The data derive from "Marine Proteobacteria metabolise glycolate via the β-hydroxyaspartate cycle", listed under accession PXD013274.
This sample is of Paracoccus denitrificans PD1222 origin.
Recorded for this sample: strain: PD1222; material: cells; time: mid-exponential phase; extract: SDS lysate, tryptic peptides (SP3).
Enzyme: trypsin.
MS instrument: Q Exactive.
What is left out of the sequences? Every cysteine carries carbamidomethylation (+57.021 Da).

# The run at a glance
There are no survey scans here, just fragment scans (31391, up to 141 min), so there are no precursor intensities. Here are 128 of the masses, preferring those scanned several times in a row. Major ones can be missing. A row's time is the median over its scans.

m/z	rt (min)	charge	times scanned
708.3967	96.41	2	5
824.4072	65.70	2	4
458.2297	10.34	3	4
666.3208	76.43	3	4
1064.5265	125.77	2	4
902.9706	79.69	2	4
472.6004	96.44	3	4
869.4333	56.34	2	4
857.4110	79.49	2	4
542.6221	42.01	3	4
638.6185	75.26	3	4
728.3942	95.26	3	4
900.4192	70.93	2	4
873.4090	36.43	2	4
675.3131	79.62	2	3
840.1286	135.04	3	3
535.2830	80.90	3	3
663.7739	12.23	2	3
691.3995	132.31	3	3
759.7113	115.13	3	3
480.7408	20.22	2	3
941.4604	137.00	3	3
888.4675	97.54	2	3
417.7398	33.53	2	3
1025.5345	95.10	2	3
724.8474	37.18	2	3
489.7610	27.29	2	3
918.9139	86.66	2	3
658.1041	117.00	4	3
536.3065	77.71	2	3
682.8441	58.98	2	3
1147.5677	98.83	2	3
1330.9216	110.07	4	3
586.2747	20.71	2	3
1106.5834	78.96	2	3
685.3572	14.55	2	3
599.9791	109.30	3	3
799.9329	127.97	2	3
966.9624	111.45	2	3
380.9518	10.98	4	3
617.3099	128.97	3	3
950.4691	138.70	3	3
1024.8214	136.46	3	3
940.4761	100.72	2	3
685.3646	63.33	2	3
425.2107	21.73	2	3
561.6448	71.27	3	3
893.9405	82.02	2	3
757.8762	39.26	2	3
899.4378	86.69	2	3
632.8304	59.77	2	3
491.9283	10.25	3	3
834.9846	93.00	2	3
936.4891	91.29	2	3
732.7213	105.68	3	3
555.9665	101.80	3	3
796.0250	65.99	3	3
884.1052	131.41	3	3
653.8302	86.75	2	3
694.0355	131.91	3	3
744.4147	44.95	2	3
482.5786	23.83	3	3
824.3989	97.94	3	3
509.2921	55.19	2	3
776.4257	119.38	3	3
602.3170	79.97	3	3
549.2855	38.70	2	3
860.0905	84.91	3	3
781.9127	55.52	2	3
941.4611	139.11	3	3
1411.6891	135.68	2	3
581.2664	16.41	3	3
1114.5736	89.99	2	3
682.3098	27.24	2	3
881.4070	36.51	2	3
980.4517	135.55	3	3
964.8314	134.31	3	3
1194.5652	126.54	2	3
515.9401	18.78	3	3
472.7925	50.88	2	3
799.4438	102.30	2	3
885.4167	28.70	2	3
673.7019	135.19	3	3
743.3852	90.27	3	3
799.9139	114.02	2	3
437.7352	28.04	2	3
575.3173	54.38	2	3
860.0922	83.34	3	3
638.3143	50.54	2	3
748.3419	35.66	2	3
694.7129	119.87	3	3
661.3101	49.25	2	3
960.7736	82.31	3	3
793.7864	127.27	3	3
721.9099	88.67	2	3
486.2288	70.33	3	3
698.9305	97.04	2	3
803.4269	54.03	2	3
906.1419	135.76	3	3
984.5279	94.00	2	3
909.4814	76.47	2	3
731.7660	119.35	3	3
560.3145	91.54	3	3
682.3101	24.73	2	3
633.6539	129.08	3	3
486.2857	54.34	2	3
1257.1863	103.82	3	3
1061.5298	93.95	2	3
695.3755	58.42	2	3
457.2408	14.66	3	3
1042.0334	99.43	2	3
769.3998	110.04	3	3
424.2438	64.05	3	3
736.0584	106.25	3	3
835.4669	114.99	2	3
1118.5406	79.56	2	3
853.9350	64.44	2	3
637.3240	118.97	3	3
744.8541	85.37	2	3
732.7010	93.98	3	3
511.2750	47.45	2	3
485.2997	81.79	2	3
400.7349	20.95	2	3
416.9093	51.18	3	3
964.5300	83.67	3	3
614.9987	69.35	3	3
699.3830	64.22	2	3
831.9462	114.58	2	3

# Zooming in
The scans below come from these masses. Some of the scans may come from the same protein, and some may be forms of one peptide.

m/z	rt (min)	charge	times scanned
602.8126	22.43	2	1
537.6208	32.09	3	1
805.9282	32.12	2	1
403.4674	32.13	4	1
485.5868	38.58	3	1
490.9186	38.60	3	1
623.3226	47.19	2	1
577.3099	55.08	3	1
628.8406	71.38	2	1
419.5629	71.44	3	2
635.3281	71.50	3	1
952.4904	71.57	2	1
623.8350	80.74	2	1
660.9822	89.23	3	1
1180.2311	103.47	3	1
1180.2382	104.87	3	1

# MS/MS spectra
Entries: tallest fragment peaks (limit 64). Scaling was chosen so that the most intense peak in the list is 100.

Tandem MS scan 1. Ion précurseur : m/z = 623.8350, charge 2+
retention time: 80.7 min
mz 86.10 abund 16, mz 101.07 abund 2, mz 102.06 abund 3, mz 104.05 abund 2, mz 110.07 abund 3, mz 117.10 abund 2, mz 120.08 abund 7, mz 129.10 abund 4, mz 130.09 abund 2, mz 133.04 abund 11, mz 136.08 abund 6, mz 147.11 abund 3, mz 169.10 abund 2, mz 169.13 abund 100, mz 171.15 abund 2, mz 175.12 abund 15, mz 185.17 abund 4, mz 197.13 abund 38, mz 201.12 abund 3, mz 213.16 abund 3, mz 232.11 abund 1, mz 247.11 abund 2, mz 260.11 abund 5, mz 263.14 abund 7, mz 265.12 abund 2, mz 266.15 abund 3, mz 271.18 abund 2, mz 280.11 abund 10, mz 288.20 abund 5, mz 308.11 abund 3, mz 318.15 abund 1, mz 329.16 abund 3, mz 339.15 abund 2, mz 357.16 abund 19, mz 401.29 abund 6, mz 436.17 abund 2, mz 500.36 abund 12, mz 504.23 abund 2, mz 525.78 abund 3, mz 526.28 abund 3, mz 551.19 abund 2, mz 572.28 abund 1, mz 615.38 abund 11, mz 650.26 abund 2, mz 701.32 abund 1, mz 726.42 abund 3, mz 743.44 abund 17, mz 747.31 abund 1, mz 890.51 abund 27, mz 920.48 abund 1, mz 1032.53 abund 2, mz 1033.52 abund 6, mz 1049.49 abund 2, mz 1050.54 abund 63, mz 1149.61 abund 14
Rank 1: PVCFQDVILR (0.99)
From: Glycine--tRNA ligase alpha subunit (glyQ, A1AZF6)
Interpreted peaks:
- 86.10: immonium L/I
- 101.07: immonium Q
- 120.08: immonium F
- 133.04: immonium C(cam)
- 169.13: a2
- 175.12: y1
- 185.17: internal VI-CO
- 197.13: b2
- 213.16: internal VI
- 232.11: internal VC-CO
- 260.11: internal VC
- 271.18: y2-NH3
- 280.11: internal CF-CO
- 288.20: y2
- 308.11: internal CF
- 329.16: a3
- 339.15: b3-H2O
- 357.16: b3
- 401.29: y3
- 436.17: internal CFQ
- 500.36: y4
- 504.23: b4
- 525.78: y8(2+)
- 526.28: y8(2+) 13C
- 551.19: internal CFQD
- 615.38: y5
- 726.42: y6-NH3
- 743.44: y6
- 747.31: b6
- 890.51: y7
- 1032.53: y8-H2O
- 1033.52: y8-NH3
- 1050.54: y8
- 1149.61: y9

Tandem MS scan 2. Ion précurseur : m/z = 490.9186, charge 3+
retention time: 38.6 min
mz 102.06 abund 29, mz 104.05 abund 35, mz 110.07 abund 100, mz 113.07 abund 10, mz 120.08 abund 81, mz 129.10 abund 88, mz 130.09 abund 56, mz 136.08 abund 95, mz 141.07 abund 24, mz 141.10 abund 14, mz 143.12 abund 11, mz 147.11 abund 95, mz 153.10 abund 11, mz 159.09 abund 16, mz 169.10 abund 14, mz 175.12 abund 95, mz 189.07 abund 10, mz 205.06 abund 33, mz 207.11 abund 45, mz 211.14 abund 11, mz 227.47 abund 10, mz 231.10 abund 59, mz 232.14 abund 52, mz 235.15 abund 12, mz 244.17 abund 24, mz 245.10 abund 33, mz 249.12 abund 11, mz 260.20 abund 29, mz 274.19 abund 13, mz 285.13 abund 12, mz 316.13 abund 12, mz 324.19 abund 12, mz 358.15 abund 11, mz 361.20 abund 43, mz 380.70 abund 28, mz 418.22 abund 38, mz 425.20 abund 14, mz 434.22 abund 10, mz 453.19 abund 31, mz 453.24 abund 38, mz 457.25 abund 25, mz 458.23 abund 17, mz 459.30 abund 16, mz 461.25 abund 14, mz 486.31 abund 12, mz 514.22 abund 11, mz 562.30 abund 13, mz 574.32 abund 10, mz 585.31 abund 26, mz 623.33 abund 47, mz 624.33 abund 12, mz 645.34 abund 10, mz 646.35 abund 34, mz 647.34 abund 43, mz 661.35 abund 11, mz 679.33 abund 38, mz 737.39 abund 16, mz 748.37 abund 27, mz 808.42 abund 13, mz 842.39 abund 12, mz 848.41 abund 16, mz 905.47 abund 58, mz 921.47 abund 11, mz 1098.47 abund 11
Rank 1: IPM[+15.9949]AHPAYDQAIK (0.99)
From: Glycine--tRNA ligase alpha subunit (glyQ, A1AZF6)
Interpreted peaks:
- 104.05: immonium M
- 110.07: immonium H
- 129.10: y1-H2O
- 130.09: y1-NH3
- 136.08: immonium Y
- 147.11: y1
- 211.14: b2
- 260.20: y2
- 316.13: internal PM[+15.9949]A
- 453.24: y8(2+)
- 459.30: y4
- 574.32: y5
- 647.34: y12-CH4SO(2+)
- 679.33: y12(2+)
- 737.39: y6
- 808.42: y7
- 905.47: y8

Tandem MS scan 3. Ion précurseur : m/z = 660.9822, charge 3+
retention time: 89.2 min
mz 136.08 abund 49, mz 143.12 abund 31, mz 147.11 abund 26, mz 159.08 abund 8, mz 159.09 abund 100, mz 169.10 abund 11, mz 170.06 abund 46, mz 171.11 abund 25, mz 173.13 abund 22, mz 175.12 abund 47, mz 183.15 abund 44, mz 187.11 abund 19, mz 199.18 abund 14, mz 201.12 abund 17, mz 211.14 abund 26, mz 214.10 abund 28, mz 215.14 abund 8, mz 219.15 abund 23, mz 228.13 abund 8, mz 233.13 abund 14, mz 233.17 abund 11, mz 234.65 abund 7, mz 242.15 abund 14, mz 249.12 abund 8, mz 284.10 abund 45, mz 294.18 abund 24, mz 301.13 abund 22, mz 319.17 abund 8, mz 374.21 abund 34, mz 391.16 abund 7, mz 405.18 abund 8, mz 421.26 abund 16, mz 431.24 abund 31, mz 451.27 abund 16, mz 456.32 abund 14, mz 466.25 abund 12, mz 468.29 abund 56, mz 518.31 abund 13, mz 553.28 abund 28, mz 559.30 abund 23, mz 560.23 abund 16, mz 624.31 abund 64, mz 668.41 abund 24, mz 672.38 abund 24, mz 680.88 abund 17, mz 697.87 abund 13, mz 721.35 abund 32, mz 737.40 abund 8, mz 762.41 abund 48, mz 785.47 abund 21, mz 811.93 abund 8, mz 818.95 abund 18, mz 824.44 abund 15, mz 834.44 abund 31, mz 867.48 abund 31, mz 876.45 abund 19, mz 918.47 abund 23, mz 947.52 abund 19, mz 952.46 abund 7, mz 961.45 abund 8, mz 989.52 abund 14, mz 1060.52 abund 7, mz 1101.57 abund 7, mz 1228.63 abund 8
Rank 1: WNFEQADTGM[+15.9949]LLQHFK (0.99)
From: Glycine--tRNA ligase alpha subunit (glyQ, A1AZF6)
Interpreted peaks:
- 147.11: y1
- 159.09: immonium W
- 284.10: b2-NH3
- 294.18: y2
- 301.13: b2
- 374.21: internal M[+15.9949]LL
- 391.16: internal NFE
- 405.18: internal FEQ
- 431.24: y3
- 559.30: y4
- 672.38: y5
- 785.47: y6
- 989.52: y8

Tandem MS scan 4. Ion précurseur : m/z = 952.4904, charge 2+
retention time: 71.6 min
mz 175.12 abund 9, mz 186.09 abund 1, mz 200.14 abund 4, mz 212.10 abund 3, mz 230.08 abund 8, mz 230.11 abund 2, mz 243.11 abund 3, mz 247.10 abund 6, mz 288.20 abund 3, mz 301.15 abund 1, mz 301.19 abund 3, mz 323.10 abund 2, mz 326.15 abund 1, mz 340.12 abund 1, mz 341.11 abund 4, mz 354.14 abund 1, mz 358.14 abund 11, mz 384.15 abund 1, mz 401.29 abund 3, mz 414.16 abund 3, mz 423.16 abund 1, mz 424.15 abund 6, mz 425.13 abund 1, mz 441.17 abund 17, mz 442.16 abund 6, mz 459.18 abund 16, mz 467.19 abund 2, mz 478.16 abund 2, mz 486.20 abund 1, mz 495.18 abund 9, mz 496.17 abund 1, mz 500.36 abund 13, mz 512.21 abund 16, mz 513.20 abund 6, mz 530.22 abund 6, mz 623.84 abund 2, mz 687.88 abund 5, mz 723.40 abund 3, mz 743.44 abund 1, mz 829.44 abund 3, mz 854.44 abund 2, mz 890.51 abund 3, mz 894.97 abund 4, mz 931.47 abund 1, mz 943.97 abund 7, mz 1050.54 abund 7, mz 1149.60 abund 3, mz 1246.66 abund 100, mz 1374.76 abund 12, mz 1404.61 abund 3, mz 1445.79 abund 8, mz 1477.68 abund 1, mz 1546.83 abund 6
Compared with scan 1, the neutral mass is about 657.31 Da heavier. Shared peaks include that scan's y1, y2, y3, y4, y6, y7, y8 and y9. Shifted by that mass: scan 1's b2 to 854.44 (b8 here), b6 to 1404.61 (b12 here).
Rank 1: DNQTAKPVCFQDVILR (0.99)
From: Glycine--tRNA ligase alpha subunit (glyQ, A1AZF6)
Interpreted peaks:
- 175.12: y1
- 200.14: internal AK
- 212.10: internal QT-H2O
- 230.08: b2
- 230.11: internal QT
- 243.11: internal NQ
- 288.20: y2
- 301.15: internal QTA
- 301.19: internal TAK
- 340.12: b3-H2O
- 341.11: b3-NH3
- 358.14: b3
- 401.29: y3
- 441.17: b4-H2O
- 442.16: b4-NH3
- 459.18: b4
- 500.36: y4
- 512.21: b5-H2O
- 513.20: b5-NH3
- 530.22: b5
- 623.84: y10(2+)
- 687.88: y11(2+)
- 723.40: y12(2+)
- 743.44: y6
- 829.44: y14-NH3(2+)
- 854.44: b8
- 890.51: y7
- 894.97: y15(2+)
- 943.97: precursor-NH3(2+)
- 1050.54: y8
- 1149.60: y9
- 1246.66: y10
- 1374.76: y11
- 1404.61: b12
- 1445.79: y12
- 1546.83: y13

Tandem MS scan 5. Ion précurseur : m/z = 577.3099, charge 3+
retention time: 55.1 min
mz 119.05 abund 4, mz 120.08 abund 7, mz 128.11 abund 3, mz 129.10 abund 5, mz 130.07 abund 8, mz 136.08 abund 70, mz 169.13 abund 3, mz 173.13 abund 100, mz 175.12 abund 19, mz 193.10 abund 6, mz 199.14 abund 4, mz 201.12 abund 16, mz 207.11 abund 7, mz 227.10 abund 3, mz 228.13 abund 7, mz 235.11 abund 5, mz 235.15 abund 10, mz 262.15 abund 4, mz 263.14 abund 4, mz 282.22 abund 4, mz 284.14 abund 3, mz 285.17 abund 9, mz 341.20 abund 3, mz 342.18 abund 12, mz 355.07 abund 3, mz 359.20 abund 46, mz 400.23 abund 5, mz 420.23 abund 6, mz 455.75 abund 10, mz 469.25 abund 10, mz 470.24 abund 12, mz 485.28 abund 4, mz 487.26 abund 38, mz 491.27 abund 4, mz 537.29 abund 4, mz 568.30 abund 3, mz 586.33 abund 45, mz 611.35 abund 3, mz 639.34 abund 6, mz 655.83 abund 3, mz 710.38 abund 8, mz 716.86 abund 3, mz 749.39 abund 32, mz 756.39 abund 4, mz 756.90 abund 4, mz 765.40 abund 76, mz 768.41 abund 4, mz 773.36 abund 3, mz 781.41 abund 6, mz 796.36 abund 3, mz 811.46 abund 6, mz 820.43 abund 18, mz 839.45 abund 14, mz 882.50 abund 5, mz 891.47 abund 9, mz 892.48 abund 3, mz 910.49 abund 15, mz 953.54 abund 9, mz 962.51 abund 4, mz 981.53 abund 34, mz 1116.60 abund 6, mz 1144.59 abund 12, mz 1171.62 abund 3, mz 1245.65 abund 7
Rank 1: SLGARPWAAAYVQPSR (0.99)
From: Glycine--tRNA ligase alpha subunit (glyQ, A1AZF6)
Interpreted peaks:
- 136.08: immonium Y
- 173.13: a2
- 175.12: y1
- 201.12: b2
- 228.13: internal VQ
- 262.15: y2
- 263.14: internal YV
- 284.14: internal PW
- 285.17: internal GAR
- 341.20: y3-H2O
- 342.18: y3-NH3
- 359.20: y3
- 420.23: b8(2+)
- 455.75: b9(2+)
- 469.25: y4-H2O
- 470.24: y4-NH3
- 485.28: b5
- 487.26: y4
- 586.33: y5
- 749.39: y6
- 756.39: y14-H2O(2+)
- 756.90: y14-NH3(2+)
- 765.40: y14(2+)
- 768.41: b7
- 811.46: a8
- 820.43: y7
- 839.45: b8
- 882.50: a9
- 891.47: y8
- 892.48: b9-H2O
- 910.49: b9
- 953.54: a10
- 962.51: y9
- 981.53: b10
- 1116.60: a11
- 1144.59: b11
- 1245.65: y11

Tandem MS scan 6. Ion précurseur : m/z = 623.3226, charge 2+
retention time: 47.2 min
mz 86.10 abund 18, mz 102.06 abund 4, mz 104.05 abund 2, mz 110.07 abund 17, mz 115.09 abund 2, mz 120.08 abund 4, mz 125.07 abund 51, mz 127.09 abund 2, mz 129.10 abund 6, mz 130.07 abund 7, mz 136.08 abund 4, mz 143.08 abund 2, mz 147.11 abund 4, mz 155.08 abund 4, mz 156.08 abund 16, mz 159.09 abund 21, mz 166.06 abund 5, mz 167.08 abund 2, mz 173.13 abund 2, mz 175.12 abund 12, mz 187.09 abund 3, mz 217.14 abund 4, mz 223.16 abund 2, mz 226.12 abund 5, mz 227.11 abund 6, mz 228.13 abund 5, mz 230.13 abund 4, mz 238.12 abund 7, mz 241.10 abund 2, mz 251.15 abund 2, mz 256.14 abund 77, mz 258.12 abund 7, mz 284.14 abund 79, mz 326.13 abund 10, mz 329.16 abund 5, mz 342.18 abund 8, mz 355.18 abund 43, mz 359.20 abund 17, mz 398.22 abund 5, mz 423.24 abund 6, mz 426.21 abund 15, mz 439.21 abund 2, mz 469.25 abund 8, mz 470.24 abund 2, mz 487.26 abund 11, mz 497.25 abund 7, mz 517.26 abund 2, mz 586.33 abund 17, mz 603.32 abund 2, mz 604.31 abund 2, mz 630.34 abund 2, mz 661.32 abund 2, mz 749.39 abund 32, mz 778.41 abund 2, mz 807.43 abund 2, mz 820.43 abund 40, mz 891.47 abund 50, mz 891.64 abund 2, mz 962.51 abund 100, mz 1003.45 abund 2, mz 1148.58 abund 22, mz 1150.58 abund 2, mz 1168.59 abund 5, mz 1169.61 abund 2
Relative to scan 5, the neutral mass is about 484.28 Da lighter. The peaks in common include that scan's y1, y3, y4, y5, y6, y7, y8 and y9. Shifted by that mass: scan 5's b7 to 284.14 (b2 here), b8 to 355.18 (b3 here), b9 to 426.21 (b4 here), b10 to 497.25 (b5 here).
Rank 1: PWAAAYVQPSR (0.99)
From: Glycine--tRNA ligase alpha subunit (glyQ, A1AZF6)
Interpreted peaks:
- 115.09: internal AA-CO
- 136.08: immonium Y
- 143.08: internal AA
- 159.09: immonium W
- 175.12: y1
- 226.12: internal QP
- 228.13: internal VQ
- 230.13: internal WA-CO
- 256.14: a2
- 258.12: internal WA
- 284.14: b2
- 329.16: internal WAA
- 342.18: y3-NH3
- 355.18: b3
- 359.20: y3
- 398.22: a4
- 426.21: b4
- 469.25: y4-H2O
- 470.24: y4-NH3
- 487.26: y4
- 497.25: b5
- 586.33: y5
- 749.39: y6
- 820.43: y7
- 891.47: y8
- 962.51: y9
- 1148.58: y10

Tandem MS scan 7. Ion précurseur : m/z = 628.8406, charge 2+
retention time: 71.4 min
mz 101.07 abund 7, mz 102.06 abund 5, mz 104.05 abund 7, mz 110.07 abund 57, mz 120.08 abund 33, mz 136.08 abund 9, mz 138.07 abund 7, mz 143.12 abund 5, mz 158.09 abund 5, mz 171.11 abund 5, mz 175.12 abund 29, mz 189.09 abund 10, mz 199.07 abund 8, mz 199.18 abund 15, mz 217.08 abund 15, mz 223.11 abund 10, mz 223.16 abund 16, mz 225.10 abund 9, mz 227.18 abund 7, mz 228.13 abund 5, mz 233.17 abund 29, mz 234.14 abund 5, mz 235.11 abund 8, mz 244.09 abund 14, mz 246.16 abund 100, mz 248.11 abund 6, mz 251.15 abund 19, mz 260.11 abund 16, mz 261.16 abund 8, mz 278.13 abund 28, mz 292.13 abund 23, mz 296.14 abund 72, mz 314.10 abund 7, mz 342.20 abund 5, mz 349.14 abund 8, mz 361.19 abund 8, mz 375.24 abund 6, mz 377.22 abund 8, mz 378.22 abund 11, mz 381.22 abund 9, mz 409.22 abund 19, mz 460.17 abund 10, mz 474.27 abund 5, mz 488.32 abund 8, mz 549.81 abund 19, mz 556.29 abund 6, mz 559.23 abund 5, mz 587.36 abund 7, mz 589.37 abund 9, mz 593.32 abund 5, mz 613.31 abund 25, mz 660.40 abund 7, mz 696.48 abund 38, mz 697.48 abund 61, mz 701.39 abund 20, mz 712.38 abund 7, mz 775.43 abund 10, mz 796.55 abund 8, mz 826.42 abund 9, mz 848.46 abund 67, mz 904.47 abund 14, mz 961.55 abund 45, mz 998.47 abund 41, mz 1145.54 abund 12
Rank 1: ASHLFNLLDAR (0.99)
From: Glycine--tRNA ligase alpha subunit (glyQ, A1AZF6)
Interpreted peaks:
- 110.07: immonium H
- 120.08: immonium F
- 158.09: y1-NH3
- 175.12: y1
- 223.16: internal HL-CO
- 225.10: internal SH
- 228.13: internal NL
- 233.17: internal LF-CO
- 246.16: y2
- 251.15: internal HL
- 261.16: internal LF
- 278.13: b3-H2O
- 296.14: b3
- 361.19: y3
- 381.22: a4
- 409.22: b4
- 474.27: y4
- 549.81: y9(2+)
- 556.29: b5
- 587.36: y5
- 593.32: y10(2+)
- 701.39: y6
- 848.46: y7
- 961.55: y8
Probable co-eluting peptide: LIDPETQSVEDATLTVR/3 at m/z 629.66, with b2 227.18, b3 342.20, y4 488.32, y5 589.37, y6 660.40, y7 775.43, y8 904.47

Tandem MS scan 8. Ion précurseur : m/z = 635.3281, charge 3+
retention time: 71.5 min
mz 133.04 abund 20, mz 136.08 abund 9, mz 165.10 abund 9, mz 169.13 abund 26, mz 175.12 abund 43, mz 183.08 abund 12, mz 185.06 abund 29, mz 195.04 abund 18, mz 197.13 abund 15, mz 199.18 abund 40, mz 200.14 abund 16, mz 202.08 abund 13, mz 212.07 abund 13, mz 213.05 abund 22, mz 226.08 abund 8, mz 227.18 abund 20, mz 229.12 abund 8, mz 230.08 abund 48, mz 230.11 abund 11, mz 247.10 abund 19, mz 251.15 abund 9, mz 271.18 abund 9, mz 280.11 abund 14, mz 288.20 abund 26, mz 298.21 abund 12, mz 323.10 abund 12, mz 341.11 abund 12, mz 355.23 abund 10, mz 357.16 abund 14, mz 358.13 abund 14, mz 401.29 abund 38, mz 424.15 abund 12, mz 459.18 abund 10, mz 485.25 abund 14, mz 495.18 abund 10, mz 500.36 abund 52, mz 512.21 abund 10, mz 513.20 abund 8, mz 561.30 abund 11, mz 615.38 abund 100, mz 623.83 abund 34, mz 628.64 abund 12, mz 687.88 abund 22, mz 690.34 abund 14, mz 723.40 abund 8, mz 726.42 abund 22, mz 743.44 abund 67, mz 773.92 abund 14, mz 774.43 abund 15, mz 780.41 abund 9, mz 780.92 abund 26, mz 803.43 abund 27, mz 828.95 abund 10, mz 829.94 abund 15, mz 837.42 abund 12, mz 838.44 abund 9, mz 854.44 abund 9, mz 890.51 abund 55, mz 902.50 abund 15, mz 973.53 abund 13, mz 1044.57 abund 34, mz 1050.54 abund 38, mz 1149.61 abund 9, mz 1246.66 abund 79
Same neutral mass as scan 4, at another charge and at about the same time. Recurring here: scan 4's y6, y7, y8, y9, y10, y10(2+), y11(2+) and y12(2+).
Rank 1: DNQTAKPVCFQDVILR (0.99)
From: Glycine--tRNA ligase alpha subunit (glyQ, A1AZF6)
Interpreted peaks:
- 133.04: immonium C(cam)
- 169.13: internal PV-CO
- 175.12: y1
- 197.13: internal PV
- 200.14: internal AK
- 202.08: a2
- 212.07: b2-H2O
- 213.05: b2-NH3
- 230.08: b2
- 230.11: internal QT
- 271.18: y2-NH3
- 288.20: y2
- 341.11: b3-NH3
- 357.16: internal PVC
- 358.13: b3
- 401.29: y3
- 459.18: b4
- 485.25: internal KPVC
- 500.36: y4
- 512.21: b5-H2O
- 615.38: y5
- 623.83: y10(2+)
- 687.88: y11(2+)
- 723.40: y12(2+)
- 726.42: y6-NH3
- 743.44: y6
- 773.92: y13(2+)
- 774.43: y13(2+) 13C
- 828.95: y14-H2O(2+)
- 837.42: b8-NH3
- 854.44: b8
- 890.51: y7
- 1050.54: y8
- 1149.61: y9
- 1246.66: y10
Probable co-eluting peptide: LIAAVIEGSEIR/2 at m/z 635.87, with b2 227.18, b3 298.21, y5 561.30, y6 690.34, y7 803.43, y8 902.50, y9 973.53, y10 1044.57

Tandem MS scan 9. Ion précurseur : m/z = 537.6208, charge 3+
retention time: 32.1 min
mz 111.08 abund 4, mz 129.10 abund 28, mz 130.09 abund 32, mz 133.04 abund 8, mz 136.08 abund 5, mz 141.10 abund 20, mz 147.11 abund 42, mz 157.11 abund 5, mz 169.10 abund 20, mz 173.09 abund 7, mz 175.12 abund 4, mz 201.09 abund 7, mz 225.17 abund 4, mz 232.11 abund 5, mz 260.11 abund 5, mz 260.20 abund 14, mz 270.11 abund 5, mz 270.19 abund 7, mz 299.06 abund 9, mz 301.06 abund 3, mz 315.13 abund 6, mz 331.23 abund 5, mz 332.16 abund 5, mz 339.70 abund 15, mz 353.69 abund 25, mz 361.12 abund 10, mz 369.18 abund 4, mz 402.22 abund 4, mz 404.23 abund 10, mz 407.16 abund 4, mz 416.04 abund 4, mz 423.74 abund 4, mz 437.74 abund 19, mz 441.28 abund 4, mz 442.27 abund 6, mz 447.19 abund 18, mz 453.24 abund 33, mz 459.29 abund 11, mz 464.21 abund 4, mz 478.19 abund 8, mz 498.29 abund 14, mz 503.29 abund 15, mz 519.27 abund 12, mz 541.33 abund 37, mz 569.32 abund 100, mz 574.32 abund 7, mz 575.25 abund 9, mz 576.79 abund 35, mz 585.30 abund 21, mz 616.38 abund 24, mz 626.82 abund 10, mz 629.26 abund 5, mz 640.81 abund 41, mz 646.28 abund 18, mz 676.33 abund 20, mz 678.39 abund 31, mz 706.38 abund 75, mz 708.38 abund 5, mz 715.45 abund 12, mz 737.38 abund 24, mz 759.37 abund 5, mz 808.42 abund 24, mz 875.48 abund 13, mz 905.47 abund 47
Against scan 2, this peptide measures about 140.11 Da heavier. The peaks in common include scan 2's y1, y2, y4, y5, y6, y7, y8 and y8(2+).
Rank 1: RIPMAHPAYDQAIK (0.99)
From: Glycine--tRNA ligase alpha subunit (glyQ, A1AZF6)
Interpreted peaks:
- 129.10: y1-H2O
- 130.09: y1-NH3
- 136.08: immonium Y
- 141.10: internal PA-CO
- 147.11: y1
- 169.10: internal PA
- 175.12: b3-H2O(2+)
- 260.20: y2
- 270.19: b2
- 315.13: internal DQA
- 331.23: y3
- 332.16: internal PAY
- 353.69: b6(2+)
- 402.22: b7(2+)
- 407.16: internal YDQ
- 437.74: b8(2+)
- 441.28: y4-H2O
- 442.27: y4-NH3
- 447.19: internal PAYD
- 453.24: y8(2+)
- 459.29: y4
- 478.19: internal AYDQ
- 498.29: b4
- 519.27: b9(2+)
- 541.33: a5
- 569.32: b5
- 574.32: y5
- 575.25: internal PAYDQ
- 576.79: b10(2+)
- 640.81: b11(2+)
- 646.28: internal PAYDQA
- 676.33: b12(2+)
- 678.39: a6
- 706.38: b6
- 737.38: y6
- 808.42: y7
- 905.47: y8
Probable co-eluting peptide: AECVLVATGR/2 at m/z 538.28, with b2 201.09, b3 361.12, y4 404.23, y5 503.29, y6 616.38, y7 715.45, y8 875.48

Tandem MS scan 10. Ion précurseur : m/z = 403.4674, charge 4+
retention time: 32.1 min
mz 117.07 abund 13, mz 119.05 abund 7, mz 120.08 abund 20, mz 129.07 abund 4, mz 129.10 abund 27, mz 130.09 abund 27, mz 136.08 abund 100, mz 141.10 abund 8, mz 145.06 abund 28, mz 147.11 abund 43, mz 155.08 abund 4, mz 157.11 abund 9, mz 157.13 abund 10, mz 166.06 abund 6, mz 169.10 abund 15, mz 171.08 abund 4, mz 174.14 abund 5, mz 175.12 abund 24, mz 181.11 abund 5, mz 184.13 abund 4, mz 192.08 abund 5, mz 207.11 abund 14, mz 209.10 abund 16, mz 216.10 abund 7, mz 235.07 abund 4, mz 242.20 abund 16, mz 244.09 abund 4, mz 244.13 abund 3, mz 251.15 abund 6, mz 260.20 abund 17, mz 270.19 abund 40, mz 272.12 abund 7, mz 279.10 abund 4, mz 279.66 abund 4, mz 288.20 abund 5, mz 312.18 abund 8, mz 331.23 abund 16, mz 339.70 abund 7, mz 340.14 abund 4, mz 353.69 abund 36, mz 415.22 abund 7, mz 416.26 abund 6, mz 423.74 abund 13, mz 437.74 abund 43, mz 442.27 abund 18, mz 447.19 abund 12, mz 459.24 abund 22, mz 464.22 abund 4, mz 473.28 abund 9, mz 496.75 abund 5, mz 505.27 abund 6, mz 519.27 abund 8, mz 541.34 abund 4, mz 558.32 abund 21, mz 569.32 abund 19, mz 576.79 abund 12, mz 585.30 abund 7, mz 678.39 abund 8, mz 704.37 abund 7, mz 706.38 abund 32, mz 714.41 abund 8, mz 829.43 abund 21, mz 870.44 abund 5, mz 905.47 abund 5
The same neutral mass as scan 9, in a different charge state and at about the same time. Shared peaks include scan 9's b6(2+), b8(2+), b9(2+), b10(2+), y1, y2, y3 and y8.
Rank 1: RIPMAHPAYDQAIK (0.99)
From: Glycine--tRNA ligase alpha subunit (glyQ, A1AZF6)
Interpreted peaks:
- 129.10: y1-H2O
- 130.09: y1-NH3
- 136.08: immonium Y
- 141.10: internal PA-CO
- 147.11: y1
- 169.10: internal PA
- 175.12: b3-H2O(2+)
- 181.11: internal AH-CO
- 184.13: b3(2+)
- 209.10: internal AH
- 242.20: a2
- 244.09: internal DQ
- 260.20: y2
- 270.19: b2
- 279.10: internal YD
- 331.23: y3
- 340.14: internal MAH
- 353.69: b6(2+)
- 437.74: b8(2+)
- 442.27: y4-NH3
- 447.19: internal PAYD
- 519.27: b9(2+)
- 569.32: b5
- 576.79: b10(2+)
- 678.39: a6
- 706.38: b6
- 905.47: y8
Probable co-eluting peptide: SGAYDGVVFHR/3 at m/z 403.20, with b2 145.06, b3 216.10, y2 312.18, y3 459.24, y4 558.32, y6 714.41, y7 829.43

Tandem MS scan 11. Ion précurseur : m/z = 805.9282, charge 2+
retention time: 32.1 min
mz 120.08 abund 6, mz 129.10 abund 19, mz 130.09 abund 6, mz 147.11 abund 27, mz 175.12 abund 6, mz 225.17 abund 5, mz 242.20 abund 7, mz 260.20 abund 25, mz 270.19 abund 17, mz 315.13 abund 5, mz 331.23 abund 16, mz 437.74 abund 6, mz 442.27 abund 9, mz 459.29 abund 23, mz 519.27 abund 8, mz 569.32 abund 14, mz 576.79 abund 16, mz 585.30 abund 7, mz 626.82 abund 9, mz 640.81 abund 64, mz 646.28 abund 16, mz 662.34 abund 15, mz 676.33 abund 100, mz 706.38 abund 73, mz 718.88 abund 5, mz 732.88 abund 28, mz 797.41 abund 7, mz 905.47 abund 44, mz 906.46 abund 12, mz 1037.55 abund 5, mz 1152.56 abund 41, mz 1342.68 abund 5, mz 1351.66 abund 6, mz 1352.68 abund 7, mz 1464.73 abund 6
Same neutral mass as scan 9, at another charge and at about the same time. Shared peaks include scan 9's b10(2+), b11(2+), b12(2+), y1, y2, y3, y4 and y8.
Rank 1: RIPMAHPAYDQAIK (0.99)
From: Glycine--tRNA ligase alpha subunit (glyQ, A1AZF6)
Interpreted peaks:
- 129.10: y1-H2O
- 130.09: y1-NH3
- 147.11: y1
- 242.20: a2
- 260.20: y2
- 270.19: b2
- 315.13: internal DQA
- 331.23: y3
- 437.74: b8(2+)
- 442.27: y4-NH3
- 459.29: y4
- 519.27: b9(2+)
- 569.32: b5
- 576.79: b10(2+)
- 640.81: b11(2+)
- 646.28: internal PAYDQA
- 662.34: y12-H2O(2+)
- 676.33: b12(2+)
- 706.38: b6
- 718.88: y13-H2O(2+)
- 732.88: b13(2+)
- 797.41: precursor-NH3(2+)
- 905.47: y8
- 1152.56: b10
- 1351.66: b12
- 1464.73: b13

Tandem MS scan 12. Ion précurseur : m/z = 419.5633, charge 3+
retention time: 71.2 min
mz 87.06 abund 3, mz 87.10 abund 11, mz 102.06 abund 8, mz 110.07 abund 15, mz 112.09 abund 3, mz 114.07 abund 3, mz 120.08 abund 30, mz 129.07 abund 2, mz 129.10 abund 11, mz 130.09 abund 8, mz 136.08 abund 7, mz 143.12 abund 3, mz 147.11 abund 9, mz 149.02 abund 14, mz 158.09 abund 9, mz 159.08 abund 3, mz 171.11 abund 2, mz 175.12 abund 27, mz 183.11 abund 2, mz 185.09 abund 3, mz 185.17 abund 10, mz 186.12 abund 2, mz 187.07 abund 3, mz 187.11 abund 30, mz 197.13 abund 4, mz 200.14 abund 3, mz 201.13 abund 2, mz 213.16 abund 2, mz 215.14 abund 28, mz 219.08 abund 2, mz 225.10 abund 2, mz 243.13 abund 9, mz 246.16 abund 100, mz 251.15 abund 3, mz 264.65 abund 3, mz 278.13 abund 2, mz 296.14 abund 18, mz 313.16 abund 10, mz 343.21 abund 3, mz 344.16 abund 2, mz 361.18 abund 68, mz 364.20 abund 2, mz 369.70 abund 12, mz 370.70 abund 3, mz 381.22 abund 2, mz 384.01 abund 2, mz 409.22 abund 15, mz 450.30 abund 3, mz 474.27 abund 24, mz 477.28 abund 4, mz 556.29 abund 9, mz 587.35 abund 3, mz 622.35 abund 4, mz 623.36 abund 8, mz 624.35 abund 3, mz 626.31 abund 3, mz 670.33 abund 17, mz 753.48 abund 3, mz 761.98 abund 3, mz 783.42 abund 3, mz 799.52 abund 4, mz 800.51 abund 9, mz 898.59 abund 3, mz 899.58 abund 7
The same neutral mass as scan 7, in a different charge state and at about the same time. Shared peaks include scan 7's b3, b4, b5, y1, y2, y3, y4 and y5.
Rank 1: ASHLFNLLDAR (0.99)
From: Glycine--tRNA ligase alpha subunit (glyQ, A1AZF6)
Interpreted peaks:
- 87.06: immonium N
- 110.07: immonium H
- 112.09: immonium R-NH3
- 120.08: immonium F
- 158.09: y1-NH3
- 159.08: b2
- 175.12: y1
- 187.07: internal DA
- 225.10: internal SH
- 246.16: y2
- 251.15: internal HL
- 278.13: b3-H2O
- 296.14: b3
- 344.16: y3-NH3
- 361.18: y3
- 381.22: a4
- 409.22: b4
- 474.27: y4
- 556.29: b5
- 587.35: y5
- 670.33: b6
- 783.42: b7

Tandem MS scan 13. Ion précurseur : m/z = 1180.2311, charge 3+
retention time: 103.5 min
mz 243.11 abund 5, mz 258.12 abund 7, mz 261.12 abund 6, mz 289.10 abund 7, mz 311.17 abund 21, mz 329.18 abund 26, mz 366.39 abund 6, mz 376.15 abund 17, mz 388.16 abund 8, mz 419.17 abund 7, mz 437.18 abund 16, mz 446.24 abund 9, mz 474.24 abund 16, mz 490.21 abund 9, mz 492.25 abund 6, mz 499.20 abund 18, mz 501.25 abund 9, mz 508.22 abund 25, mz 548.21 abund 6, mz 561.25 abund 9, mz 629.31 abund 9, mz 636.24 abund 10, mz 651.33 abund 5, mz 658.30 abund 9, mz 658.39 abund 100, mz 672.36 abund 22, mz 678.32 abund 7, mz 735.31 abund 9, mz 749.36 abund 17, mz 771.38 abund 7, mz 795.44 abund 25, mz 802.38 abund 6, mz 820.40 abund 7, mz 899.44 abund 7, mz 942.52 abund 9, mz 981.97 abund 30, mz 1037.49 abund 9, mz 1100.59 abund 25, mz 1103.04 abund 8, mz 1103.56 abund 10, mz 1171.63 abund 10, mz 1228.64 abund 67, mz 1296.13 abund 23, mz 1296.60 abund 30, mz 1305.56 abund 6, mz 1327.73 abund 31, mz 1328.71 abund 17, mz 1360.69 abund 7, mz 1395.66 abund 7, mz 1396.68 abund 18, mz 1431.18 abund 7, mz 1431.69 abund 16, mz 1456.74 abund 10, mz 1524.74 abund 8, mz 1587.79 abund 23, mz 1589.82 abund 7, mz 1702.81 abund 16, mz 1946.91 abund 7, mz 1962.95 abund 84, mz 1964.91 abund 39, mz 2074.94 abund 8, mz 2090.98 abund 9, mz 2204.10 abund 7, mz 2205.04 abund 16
Rank 1: LQSYWAAQGCAVLQPYDMEVGAGTFHPATTLR (0.99)
From: Glycine--tRNA ligase alpha subunit (glyQ, A1AZF6)
Interpreted peaks:
- 258.12: internal WA
- 261.12: internal PY
- 289.10: internal GCA
- 311.17: b3-H2O
- 329.18: b3
- 376.15: internal PYD
- 388.16: internal GCAV
- 419.17: internal SYW-H2O
- 437.18: internal SYW
- 474.24: b4-H2O
- 492.25: b4
- 508.22: internal SYWA
- 636.24: internal PYDME
- 658.39: y6
- 678.32: b5
- 735.31: internal PYDMEV
- 749.36: b6
- 795.44: y7
- 802.38: b7-H2O
- 820.40: b7
- 942.52: y8
- 981.97: y18(2+)
- 1037.49: y19-NH3(2+)
- 1100.59: y10
- 1171.63: y11
- 1228.64: y12
- 1296.13: y24(2+)
- 1327.73: y13
- 1395.66: y26(2+)
- 1431.18: y27(2+)
- 1431.69: b13-NH3
- 1456.74: y14
- 1587.79: y15
- 1702.81: y16
- 1962.95: y18
- 2090.98: y19
- 2204.10: y20

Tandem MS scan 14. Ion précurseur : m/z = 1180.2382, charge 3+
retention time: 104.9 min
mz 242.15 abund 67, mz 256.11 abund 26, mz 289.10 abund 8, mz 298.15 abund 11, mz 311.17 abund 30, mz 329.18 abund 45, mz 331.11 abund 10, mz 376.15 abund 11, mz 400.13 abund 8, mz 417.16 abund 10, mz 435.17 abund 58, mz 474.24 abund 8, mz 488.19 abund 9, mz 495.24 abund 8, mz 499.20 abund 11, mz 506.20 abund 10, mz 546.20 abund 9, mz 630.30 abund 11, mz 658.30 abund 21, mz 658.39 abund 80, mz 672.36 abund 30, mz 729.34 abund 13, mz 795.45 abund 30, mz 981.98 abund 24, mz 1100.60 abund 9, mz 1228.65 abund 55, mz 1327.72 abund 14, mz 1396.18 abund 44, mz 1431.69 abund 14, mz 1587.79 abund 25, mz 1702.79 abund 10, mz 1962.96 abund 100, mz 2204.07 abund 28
Same precursor as scan 13. The peaks in common include scan 13's y10, y12, y13, y15, y16, y18, y18(2+) and y20.
Rank 1: LQSYWAAQGCAVLQPYDMEVGAGTFHPATTLR (0.90)
From: Glycine--tRNA ligase alpha subunit (glyQ, A1AZF6)
Interpreted peaks:
- 242.15: b2
- 289.10: internal GCA
- 311.17: b3-H2O
- 329.18: b3
- 376.15: internal PYD
- 417.16: internal AQGC
- 474.24: b4-H2O
- 658.39: y6
- 795.45: y7
- 981.98: y18(2+)
- 1100.60: y10
- 1228.65: y12
- 1327.72: y13
- 1431.69: b13-NH3
- 1587.79: y15
- 1702.79: y16
- 1962.96: y18
- 2204.07: y20

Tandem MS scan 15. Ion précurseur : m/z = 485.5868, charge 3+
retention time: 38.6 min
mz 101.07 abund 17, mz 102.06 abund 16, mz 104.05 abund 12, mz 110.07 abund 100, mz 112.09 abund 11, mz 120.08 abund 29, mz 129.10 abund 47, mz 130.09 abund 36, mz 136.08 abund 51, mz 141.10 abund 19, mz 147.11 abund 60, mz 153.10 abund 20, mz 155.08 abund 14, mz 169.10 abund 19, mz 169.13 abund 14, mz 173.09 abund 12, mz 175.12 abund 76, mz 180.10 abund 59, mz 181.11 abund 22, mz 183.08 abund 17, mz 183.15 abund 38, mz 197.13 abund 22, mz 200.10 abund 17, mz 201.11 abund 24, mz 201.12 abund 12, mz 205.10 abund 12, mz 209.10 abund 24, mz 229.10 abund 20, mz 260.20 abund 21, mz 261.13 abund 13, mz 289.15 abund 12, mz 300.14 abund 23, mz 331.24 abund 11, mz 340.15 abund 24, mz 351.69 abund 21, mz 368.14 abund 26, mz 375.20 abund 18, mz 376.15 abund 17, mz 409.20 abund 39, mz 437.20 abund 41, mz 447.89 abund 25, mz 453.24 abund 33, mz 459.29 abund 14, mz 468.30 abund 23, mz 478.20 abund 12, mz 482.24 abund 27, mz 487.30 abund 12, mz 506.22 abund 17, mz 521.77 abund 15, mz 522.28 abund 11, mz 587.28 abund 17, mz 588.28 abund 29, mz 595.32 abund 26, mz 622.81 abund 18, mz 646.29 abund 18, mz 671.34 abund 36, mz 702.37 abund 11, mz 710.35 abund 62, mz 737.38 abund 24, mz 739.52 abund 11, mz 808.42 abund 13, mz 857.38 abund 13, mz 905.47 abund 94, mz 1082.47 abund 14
Relative to scan 2, the neutral mass is about 16.00 Da lighter. Recurring here: scan 2's y1, y2, y4, y6, y7, y8 and y8(2+). Moved by the same mass, divided by the ion's charge: scan 2's y12(2+) to 671.34.
Rank 1: IPMAHPAYDQAIK (0.99)
From: Glycine--tRNA ligase alpha subunit (glyQ, A1AZF6)
Interpreted peaks:
- 101.07: immonium Q
- 104.05: immonium M
- 110.07: immonium H
- 129.10: y1-H2O
- 130.09: y1-NH3
- 136.08: immonium Y
- 147.11: y1
- 183.15: a2
- 260.20: y2
- 300.14: internal PMA
- 331.24: y3
- 340.15: internal MAH
- 437.20: internal PMAH
- 447.89: y12(3+)
- 453.24: y8(2+)
- 459.29: y4
- 478.20: internal AYDQ
- 521.77: y9(2+)
- 622.81: y11(2+)
- 671.34: y12(2+)
- 737.38: y6
- 808.42: y7
- 905.47: y8

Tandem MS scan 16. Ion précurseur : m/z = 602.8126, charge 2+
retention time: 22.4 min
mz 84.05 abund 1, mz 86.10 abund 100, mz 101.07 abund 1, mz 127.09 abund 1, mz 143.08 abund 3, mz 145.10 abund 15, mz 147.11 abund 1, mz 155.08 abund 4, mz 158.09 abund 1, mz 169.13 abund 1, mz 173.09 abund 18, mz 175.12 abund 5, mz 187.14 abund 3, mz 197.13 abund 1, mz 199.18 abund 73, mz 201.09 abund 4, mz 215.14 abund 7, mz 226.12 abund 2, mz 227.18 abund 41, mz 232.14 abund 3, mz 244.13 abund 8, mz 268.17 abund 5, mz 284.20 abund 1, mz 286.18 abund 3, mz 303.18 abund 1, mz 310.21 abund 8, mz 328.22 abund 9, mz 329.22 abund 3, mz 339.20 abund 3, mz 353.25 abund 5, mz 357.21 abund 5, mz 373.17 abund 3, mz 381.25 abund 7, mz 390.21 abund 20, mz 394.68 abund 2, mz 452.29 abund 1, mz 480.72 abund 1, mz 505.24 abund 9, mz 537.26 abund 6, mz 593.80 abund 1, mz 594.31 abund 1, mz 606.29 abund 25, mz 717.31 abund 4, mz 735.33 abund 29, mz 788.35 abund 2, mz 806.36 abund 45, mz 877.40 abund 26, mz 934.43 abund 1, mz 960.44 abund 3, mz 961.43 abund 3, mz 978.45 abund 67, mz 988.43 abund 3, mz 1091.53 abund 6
Rank 1: ILTAAETDSAGR (0.99)
From: Glycine--tRNA ligase alpha subunit (glyQ, A1AZF6)
Interpreted peaks:
- 84.05: immonium E-H2O
- 86.10: immonium L/I
- 143.08: internal AA
- 145.10: internal TA-CO
- 155.08: internal TA-H2O
- 158.09: y1-NH3
- 173.09: internal TA
- 175.12: y1
- 187.14: internal LT-CO
- 197.13: internal LT-H2O
- 199.18: a2
- 201.09: internal AE
- 215.14: internal LT
- 226.12: internal TAA-H2O
- 227.18: b2
- 232.14: y2
- 244.13: internal TAA
- 268.17: internal LTA-H2O
- 286.18: internal LTA
- 303.18: y3
- 310.21: b3-H2O
- 328.22: b3
- 357.21: internal LTAA
- 373.17: internal TAAE
- 381.25: b4-H2O
- 390.21: y4
- 394.68: y8-H2O(2+)
- 452.29: b5-H2O
- 505.24: y5
- 537.26: y11-H2O(2+)
- 593.80: precursor-H2O(2+)
- 594.31: precursor-H2O(2+) 13C
- 606.29: y6
- 717.31: y7-H2O
- 735.33: y7
- 788.35: y8-H2O
- 806.36: y8
- 877.40: y9
- 960.44: y10-H2O
- 961.43: y10-NH3
- 978.45: y10
- 1091.53: y11

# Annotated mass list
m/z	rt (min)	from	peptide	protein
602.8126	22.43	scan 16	ILTAAETDSAGR	glyQ
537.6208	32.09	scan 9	RIPMAHPAYDQAIK	glyQ
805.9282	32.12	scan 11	RIPMAHPAYDQAIK	glyQ
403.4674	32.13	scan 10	RIPMAHPAYDQAIK	glyQ
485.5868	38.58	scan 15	IPMAHPAYDQAIK	glyQ
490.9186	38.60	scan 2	IPM[+15.9949]AHPAYDQAIK	glyQ
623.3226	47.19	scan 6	PWAAAYVQPSR	glyQ
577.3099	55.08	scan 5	SLGARPWAAAYVQPSR	glyQ
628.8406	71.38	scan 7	ASHLFNLLDAR	glyQ
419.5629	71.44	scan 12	ASHLFNLLDAR	glyQ
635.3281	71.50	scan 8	DNQTAKPVCFQDVILR	glyQ
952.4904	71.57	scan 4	DNQTAKPVCFQDVILR	glyQ
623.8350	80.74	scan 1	PVCFQDVILR	glyQ
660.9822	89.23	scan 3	WNFEQADTGM[+15.9949]LLQHFK	glyQ
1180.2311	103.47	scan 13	LQSYWAAQGCAVLQPYDMEVGAGTFHPATTLR	glyQ
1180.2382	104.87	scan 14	LQSYWAAQGCAVLQPYDMEVGAGTFHPATTLR	glyQ

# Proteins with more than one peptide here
- Scans 1, 2, 3, 4, 5, 6, 7, 8, 9, 10, 11, 12, 13, 14, 15 and 16: 10 peptides of Glycine--tRNA ligase alpha subunit (glyQ, A1AZF6). These scans cover residues 6-69, 216-231 and 240-276 of its 316 residues.